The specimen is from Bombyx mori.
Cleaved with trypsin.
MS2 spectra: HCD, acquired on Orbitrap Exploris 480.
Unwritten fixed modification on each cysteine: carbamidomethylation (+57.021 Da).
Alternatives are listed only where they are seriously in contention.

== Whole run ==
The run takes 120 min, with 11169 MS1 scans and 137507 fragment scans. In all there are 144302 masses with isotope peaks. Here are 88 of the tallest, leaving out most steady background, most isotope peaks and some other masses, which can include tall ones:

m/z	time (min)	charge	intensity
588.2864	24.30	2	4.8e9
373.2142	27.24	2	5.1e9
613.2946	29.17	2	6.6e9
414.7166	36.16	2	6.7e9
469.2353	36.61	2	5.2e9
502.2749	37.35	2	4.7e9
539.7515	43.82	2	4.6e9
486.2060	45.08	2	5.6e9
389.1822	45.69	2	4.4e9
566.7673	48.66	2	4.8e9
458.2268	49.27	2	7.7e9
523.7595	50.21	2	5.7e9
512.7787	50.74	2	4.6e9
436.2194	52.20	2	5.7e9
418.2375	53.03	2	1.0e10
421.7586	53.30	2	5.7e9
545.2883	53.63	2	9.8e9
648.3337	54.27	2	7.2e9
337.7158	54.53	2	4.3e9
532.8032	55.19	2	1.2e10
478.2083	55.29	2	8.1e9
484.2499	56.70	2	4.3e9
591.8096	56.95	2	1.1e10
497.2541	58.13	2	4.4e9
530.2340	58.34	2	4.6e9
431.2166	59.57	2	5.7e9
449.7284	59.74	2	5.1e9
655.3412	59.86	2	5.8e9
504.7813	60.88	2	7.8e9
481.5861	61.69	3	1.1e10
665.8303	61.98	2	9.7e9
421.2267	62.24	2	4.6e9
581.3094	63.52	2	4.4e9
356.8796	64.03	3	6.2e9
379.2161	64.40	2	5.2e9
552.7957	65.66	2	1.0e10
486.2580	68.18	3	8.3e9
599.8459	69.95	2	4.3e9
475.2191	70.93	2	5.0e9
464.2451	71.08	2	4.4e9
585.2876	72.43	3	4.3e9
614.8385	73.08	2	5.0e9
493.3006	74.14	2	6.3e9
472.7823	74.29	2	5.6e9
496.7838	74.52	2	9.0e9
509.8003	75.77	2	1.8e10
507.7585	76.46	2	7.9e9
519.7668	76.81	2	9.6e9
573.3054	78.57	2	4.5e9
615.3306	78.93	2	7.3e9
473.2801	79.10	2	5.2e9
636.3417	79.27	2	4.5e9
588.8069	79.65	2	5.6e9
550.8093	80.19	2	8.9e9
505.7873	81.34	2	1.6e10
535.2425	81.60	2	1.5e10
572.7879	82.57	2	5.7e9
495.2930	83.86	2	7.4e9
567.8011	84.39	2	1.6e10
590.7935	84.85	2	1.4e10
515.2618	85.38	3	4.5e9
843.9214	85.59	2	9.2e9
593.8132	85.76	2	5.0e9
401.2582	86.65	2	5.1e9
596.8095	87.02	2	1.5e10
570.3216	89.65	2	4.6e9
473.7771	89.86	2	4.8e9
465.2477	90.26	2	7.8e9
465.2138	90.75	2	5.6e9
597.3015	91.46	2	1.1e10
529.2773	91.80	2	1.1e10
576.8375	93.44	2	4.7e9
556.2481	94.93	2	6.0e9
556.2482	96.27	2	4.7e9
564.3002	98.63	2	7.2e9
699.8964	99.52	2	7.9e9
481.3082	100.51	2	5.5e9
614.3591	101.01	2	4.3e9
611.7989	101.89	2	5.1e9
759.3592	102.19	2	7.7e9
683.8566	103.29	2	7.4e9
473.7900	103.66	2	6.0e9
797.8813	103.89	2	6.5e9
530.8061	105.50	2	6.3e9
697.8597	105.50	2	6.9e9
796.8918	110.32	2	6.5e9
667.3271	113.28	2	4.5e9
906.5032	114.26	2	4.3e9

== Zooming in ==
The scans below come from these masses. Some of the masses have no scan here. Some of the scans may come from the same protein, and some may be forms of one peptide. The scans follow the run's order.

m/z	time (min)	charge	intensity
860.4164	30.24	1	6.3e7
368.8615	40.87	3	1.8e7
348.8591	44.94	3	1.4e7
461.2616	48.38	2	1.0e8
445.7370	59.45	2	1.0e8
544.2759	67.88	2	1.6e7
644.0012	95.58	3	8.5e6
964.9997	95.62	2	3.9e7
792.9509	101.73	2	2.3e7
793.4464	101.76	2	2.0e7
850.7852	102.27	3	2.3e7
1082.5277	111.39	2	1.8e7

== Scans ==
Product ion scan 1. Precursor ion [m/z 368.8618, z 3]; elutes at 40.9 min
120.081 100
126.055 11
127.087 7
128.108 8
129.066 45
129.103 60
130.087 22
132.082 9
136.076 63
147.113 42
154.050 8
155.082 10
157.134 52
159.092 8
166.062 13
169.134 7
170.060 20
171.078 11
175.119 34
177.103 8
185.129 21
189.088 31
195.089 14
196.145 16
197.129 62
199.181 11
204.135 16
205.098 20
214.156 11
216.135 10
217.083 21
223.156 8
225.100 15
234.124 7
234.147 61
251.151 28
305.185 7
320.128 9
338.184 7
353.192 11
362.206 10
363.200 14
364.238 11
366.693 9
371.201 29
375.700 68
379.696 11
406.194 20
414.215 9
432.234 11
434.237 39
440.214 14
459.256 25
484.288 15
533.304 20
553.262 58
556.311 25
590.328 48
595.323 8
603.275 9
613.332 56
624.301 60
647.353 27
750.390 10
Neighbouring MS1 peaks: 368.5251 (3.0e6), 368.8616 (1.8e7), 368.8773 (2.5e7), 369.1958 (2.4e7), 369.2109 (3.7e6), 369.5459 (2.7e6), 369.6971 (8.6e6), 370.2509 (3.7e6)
Sequences that fit:
  QISEYLHSK: firm, 99%
Source protein: Nucleolar protein 56 (A0A8R2R4M6)
Labelled peaks:
y1-H2O	129.103
y1-NH3	130.087
Imm-Y	136.076
y1	147.113
y3-H2O 2+	177.103
a2	214.156
y2-H2O	216.135
y2	234.147
int LHS	338.184
y3-H2O	353.192
y3	371.201
y6-H2O 2+	379.696
int YLH	414.215
b4-H2O	440.214
y4	484.288
b5-H2O	603.275
y5	647.353

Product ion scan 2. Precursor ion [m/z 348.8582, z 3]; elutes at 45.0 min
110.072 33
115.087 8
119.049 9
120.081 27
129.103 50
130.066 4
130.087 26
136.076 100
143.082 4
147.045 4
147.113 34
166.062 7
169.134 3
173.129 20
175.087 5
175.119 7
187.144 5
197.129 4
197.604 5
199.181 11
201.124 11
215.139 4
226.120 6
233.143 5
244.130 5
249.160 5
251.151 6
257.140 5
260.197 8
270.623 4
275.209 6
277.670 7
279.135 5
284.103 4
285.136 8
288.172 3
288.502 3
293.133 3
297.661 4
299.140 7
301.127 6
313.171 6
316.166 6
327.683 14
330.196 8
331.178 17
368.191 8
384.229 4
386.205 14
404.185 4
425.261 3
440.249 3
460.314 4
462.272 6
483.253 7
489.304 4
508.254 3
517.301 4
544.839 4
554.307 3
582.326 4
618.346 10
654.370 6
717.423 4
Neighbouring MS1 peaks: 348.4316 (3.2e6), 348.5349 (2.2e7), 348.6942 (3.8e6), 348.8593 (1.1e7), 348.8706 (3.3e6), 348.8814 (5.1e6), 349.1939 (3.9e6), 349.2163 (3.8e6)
Sequences that fit:
  YHFHSLIK: firm, 99%
Source protein: Nucleolar protein 56 (A0A8R2R4M6)
Labelled peaks:
Imm-H	110.072
Imm-F	120.081
y1-H2O	129.103
y1-NH3	130.087
Imm-Y	136.076
y1	147.113
y3 2+	187.144
y2	260.197
b4 2+	293.133
b2	301.127
y4	460.314

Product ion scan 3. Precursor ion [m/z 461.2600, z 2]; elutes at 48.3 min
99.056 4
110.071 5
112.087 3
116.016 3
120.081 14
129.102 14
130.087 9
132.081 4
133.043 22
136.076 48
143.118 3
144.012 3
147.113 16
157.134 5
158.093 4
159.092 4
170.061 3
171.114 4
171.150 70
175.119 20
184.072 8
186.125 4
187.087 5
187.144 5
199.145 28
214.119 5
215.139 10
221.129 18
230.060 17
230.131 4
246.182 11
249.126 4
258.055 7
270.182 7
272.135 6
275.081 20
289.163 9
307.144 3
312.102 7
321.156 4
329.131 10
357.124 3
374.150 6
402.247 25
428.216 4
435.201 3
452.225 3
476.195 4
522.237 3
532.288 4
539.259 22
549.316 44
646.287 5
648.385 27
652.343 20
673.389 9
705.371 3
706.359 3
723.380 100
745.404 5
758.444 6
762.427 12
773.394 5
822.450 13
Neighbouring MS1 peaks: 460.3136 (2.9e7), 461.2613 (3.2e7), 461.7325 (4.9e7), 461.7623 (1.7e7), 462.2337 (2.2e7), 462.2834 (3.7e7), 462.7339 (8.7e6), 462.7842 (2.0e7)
Sequences that fit:
  VVALSNYR: firm, 99%
Source protein: Nucleolar protein 56 (A0A8R2R4M6)
Labelled peaks:
Imm-R-NH3	112.087
Imm-Y	136.076
int VA-CO	143.118
y1-NH3	158.093
int VA	171.114
a2	171.150
y1	175.119
b2	199.145
b3	270.182
y2-NH3	321.156
y3-NH3	435.201
y3	452.225
y4-NH3	522.237
y4	539.259
y5	652.343
y6-H2O	705.371
y6-NH3	706.359
y6	723.380
y7	822.450
Looks chimeric with: CNVFINR, charge 2, m/z 461.73; its peaks: b2 275.081, y2 289.163, b3 374.150, y3 402.247, y4 549.316, y5 648.385, y6 762.427

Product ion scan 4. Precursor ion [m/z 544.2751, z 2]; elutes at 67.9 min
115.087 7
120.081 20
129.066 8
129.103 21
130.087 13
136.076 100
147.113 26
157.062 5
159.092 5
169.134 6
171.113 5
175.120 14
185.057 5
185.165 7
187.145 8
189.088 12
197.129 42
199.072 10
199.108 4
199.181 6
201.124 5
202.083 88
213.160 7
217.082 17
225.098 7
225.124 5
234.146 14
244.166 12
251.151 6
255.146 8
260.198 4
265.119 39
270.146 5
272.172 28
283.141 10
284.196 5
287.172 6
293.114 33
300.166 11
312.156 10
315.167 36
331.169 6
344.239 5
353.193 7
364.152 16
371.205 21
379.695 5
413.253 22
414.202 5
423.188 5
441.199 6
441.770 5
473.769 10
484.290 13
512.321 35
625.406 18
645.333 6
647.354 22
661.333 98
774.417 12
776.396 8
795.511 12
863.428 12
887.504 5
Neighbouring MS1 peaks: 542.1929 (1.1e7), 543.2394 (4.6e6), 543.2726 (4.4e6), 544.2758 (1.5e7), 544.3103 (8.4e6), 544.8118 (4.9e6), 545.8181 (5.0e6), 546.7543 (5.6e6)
Against scan 1, this peptide measures about 17.03 Da lighter. The peaks in common include that scan's y1, y2, y3, y4 and y5.
Sequences that fit:
  (pyro)-QISEYLHSK: firm, 99%
Source protein: Nucleolar protein 56 (A0A8R2R4M6)
Labelled peaks:
y1-H2O	129.103
y1-NH3	130.087
Imm-Y	136.076
y1	147.113
a2	197.129
b2	225.124
y2	234.146
b3	312.156
y3-H2O	353.193
y3	371.205
y6-H2O 2+	379.695
b4-H2O	423.188
b4	441.199
y4	484.290
y5	647.354
y6	776.396
y7	863.428

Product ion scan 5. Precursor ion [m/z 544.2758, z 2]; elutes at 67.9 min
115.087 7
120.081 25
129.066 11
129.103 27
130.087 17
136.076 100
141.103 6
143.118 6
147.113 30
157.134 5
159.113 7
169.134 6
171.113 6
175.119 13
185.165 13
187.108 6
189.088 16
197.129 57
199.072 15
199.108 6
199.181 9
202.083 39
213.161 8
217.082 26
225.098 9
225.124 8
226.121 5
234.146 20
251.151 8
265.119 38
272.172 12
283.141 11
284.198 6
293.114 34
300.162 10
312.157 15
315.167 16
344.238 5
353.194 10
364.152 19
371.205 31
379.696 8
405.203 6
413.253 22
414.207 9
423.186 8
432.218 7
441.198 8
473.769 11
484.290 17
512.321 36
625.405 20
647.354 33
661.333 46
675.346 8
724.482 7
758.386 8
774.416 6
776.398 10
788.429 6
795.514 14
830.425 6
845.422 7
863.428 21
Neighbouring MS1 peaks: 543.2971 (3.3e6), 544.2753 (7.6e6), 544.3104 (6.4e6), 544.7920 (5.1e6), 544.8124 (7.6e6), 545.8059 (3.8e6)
Same precursor as scan 4 and at about the same time. Shared peaks include that scan's b4, y1, y2, y3, y4, y5, y6 and y7.
Sequences that fit:
  (pyro)-QISEYLHSK: firm, 99%
Source protein: Nucleolar protein 56 (A0A8R2R4M6)
Labelled peaks:
y1-H2O	129.103
y1-NH3	130.087
Imm-Y	136.076
y1	147.113
a2	197.129
b2	225.124
y2	234.146
b3	312.157
y3-H2O	353.194
y3	371.205
y6-H2O 2+	379.696
b4-H2O	423.186
y7 2+	432.218
b4	441.198
y4	484.290
y5	647.354
y6-H2O	758.386
y6	776.398
y7-H2O	845.422
y7	863.428

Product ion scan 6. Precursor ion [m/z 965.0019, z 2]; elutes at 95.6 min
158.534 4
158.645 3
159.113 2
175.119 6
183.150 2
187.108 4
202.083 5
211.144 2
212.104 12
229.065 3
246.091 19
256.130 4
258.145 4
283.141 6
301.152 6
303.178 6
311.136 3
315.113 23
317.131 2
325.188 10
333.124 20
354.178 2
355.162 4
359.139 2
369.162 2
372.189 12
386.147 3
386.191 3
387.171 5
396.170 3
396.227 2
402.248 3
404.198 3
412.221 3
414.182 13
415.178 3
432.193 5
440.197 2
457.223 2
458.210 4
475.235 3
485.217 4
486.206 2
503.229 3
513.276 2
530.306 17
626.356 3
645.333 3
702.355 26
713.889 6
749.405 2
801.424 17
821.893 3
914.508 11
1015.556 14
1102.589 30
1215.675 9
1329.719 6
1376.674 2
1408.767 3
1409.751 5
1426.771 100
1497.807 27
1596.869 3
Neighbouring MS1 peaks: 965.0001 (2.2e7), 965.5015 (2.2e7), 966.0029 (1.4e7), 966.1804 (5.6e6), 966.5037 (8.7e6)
Sequences that fit:
  MNSVAPNLSTLVGDQVGAR: firm, 99%
Source protein: Nucleolar protein 56 (A0A8R2R4M6)
Labelled peaks:
int SV-CO	159.113
y1	175.119
int SV	187.108
int NS	202.083
int PN	212.104
b2-NH3	229.065
b2	246.091
int SVA	258.145
int APN	283.141
int NSV	301.152
y3	303.178
b3-H2O	315.113
int PNL	325.188
b3	333.124
int NSVA	372.189
int APNL	396.227
y4	402.248
a4	404.198
int PNLS	412.221
b4-H2O	414.182
b4	432.193
a5	475.235
b5-H2O	485.217
b5-NH3	486.206
b5	503.229
y5-NH3	513.276
y5	530.306
int PNLSTL	626.356
y6	645.333
y7	702.355
y14 2+	713.889
y15 2+	749.405
y8	801.424
y9	914.508
y10	1015.556
y11	1102.589
y12	1215.675
y13	1329.719
y14-H2O	1408.767
y14-NH3	1409.751
y14	1426.771
y15	1497.807
y16	1596.869

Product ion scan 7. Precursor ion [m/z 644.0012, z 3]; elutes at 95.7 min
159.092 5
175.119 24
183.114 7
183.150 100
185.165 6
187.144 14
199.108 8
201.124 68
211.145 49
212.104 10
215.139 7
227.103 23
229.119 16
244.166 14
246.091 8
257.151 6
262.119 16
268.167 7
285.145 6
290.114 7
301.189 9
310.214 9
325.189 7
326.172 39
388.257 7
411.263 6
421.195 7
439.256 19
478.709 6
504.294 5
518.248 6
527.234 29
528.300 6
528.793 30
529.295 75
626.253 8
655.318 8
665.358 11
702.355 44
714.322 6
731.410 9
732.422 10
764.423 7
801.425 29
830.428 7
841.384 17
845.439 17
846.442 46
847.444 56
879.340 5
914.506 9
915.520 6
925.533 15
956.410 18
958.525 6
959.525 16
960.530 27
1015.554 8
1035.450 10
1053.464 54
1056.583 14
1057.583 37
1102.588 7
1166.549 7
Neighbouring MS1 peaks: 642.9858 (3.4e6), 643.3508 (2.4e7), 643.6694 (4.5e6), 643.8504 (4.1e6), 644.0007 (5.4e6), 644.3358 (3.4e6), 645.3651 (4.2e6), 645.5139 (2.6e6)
Sequences that fit:
  MNSVAPNLSTLVGDQVGAR at M+1: good, 90%
Source protein: Nucleolar protein 56 (A0A8R2R4M6)
Labelled peaks:
y1	175.119
b2	246.091
y13 2+	665.358
y7	702.355
b7	714.322
y8	801.425
y9	914.506
y10	1015.554
y11	1102.588

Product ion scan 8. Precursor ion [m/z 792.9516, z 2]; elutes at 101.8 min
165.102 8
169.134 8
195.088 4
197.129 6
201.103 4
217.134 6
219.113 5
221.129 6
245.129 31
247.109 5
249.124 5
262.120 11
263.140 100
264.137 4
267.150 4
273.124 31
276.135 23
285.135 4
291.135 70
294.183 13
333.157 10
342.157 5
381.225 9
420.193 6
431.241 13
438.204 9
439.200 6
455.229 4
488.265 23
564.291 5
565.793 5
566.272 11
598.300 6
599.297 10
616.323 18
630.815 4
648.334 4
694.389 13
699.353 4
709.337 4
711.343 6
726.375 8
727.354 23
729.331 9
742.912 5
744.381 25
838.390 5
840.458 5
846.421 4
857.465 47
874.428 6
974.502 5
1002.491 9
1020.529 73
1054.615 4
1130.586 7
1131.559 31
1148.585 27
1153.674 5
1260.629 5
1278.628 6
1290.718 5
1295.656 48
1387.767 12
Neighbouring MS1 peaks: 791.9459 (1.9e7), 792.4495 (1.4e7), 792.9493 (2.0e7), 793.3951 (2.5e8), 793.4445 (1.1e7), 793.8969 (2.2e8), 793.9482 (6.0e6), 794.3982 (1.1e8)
Sequences that fit:
  FNAVVTLIAFQPHK: good, 90%
Source protein: Nucleolar protein 56 (A0A8R2R4M6)
Labelled peaks:
b2	262.120
y2-NH3	267.150
b3	333.157
y3	381.225
y9	1054.615
y10	1153.674

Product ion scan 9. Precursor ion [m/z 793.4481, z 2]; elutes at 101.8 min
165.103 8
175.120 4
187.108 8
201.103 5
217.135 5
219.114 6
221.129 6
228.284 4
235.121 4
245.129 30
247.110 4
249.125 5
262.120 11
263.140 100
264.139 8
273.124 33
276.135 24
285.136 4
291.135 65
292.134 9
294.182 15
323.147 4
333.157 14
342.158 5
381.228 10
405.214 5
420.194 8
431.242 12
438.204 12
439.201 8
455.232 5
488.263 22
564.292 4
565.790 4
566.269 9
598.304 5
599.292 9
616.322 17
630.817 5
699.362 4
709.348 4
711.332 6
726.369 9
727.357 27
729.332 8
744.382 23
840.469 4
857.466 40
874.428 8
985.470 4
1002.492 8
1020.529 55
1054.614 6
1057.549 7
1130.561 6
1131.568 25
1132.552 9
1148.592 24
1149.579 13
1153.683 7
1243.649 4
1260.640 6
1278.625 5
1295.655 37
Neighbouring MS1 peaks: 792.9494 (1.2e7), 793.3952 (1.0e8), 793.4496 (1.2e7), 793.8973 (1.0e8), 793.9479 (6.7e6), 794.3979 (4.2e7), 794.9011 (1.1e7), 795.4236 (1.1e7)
Sequences that fit:
  FNAVVTLIAFQPHK at M+1: tentative, 50%
Source protein: Nucleolar protein 56 (A0A8R2R4M6), if the peptide is right
Labelled peaks:
b2	262.120
b3	333.157
y3	381.228
y7	840.469
y9	1054.614
y10	1153.683

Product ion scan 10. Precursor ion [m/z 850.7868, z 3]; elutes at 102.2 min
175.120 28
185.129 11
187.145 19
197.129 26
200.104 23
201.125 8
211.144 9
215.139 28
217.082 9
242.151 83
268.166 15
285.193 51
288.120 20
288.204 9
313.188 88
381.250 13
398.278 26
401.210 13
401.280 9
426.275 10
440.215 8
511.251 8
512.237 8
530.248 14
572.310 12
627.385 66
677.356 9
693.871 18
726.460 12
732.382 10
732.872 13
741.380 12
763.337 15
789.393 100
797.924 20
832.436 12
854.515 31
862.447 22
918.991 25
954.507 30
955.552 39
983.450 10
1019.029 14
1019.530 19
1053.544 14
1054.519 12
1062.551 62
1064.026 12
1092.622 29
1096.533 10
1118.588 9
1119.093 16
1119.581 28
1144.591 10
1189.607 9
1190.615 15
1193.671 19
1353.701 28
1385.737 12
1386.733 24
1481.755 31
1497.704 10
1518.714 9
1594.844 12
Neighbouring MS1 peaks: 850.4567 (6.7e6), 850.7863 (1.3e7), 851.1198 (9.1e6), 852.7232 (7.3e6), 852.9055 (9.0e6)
Sequences that fit:
  LGAAISEALEIQCTHTGAVPEILR at M+1: firm, 99%
Source protein: Nucleolar protein 56 (A0A8R2R4M6)
Labelled peaks:
y1	175.120
int AI	185.129
int VP	197.129
int GAA	200.104
int IS	201.125
int SE	217.082
b3	242.151
int AVP	268.166
a4	285.193
int SEA	288.120
y2	288.204
b4	313.188
a5	398.278
b5	426.275
y5	627.385
y12 2+	677.356
y6	726.460
y13-H2O 2+	732.382
y13-NH3 2+	732.872
y13 2+	741.380
b15-NH3 2+	789.393
y14 2+	797.924
y8	854.515
y15 2+	862.447
y16 2+	918.991
y17 2+	954.507
y9	955.552
y18 2+	1019.029
y18 2+ M+1	1019.530
y19-H2O 2+	1053.544
y19 2+	1062.551
y10	1092.622
y20 2+	1119.093
y11	1193.671
y12	1353.701
y13	1481.755
y14	1594.844

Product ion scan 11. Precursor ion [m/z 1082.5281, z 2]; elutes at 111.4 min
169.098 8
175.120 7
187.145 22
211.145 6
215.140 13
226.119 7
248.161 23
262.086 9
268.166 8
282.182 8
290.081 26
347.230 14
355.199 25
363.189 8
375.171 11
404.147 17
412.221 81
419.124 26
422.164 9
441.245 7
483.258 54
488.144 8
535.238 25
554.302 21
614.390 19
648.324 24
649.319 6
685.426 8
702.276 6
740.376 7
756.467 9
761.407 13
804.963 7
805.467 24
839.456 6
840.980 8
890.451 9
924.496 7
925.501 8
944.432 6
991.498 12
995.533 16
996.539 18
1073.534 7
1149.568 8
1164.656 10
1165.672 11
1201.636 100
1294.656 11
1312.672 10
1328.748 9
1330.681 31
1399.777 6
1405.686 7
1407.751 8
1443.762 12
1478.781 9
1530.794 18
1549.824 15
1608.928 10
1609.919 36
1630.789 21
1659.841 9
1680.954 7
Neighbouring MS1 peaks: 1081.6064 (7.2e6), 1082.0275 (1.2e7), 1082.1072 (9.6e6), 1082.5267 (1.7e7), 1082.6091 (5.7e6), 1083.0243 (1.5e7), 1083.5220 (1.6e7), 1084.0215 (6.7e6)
Sequences that fit:
  TLCEESLEPLTEILGDSEK at M+1: firm, 99%
Source protein: Nucleolar protein 56 (A0A8R2R4M6)
Labelled peaks:
a2	187.145
b2	215.140
y3	363.189
b3	375.171
int CEE	419.124
y5	535.238
y6	648.324
b6-H2O	702.276
y7	761.407
y8	890.451
y9	991.498
y11	1201.636
y12-H2O	1312.672
y12	1330.681
y13	1443.762
y14	1530.794
y15	1659.841

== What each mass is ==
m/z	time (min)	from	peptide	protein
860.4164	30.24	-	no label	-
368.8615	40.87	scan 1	QISEYLHSK	Nucleolar protein 56 (A0A8R2R4M6)
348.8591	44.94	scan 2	YHFHSLIK	Nucleolar protein 56 (A0A8R2R4M6)
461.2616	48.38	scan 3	VVALSNYR	Nucleolar protein 56 (A0A8R2R4M6)
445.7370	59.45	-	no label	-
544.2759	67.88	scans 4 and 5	(pyro)-QISEYLHSK	Nucleolar protein 56 (A0A8R2R4M6)
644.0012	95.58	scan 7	MNSVAPNLSTLVGDQVGAR at M+1	Nucleolar protein 56 (A0A8R2R4M6)
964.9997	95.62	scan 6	MNSVAPNLSTLVGDQVGAR	Nucleolar protein 56 (A0A8R2R4M6)
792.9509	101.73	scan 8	FNAVVTLIAFQPHK	Nucleolar protein 56 (A0A8R2R4M6)
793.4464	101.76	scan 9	FNAVVTLIAFQPHK at M+1 (only a guess)	Nucleolar protein 56 (A0A8R2R4M6), if the peptide is right
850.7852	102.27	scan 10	LGAAISEALEIQCTHTGAVPEILR at M+1	Nucleolar protein 56 (A0A8R2R4M6)
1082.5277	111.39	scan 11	TLCEESLEPLTEILGDSEK at M+1	Nucleolar protein 56 (A0A8R2R4M6)

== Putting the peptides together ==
- Scans 1, 2, 3, 4, 5, 6, 7, 8, 10 and 11: 7 peptides of Nucleolar protein 56 (A0A8R2R4M6). These scans cover residues 42-55, 102-125, 129-136, 224-242, 273-280 and 282-309 of its 462 residues. Scan 9 may belong here too.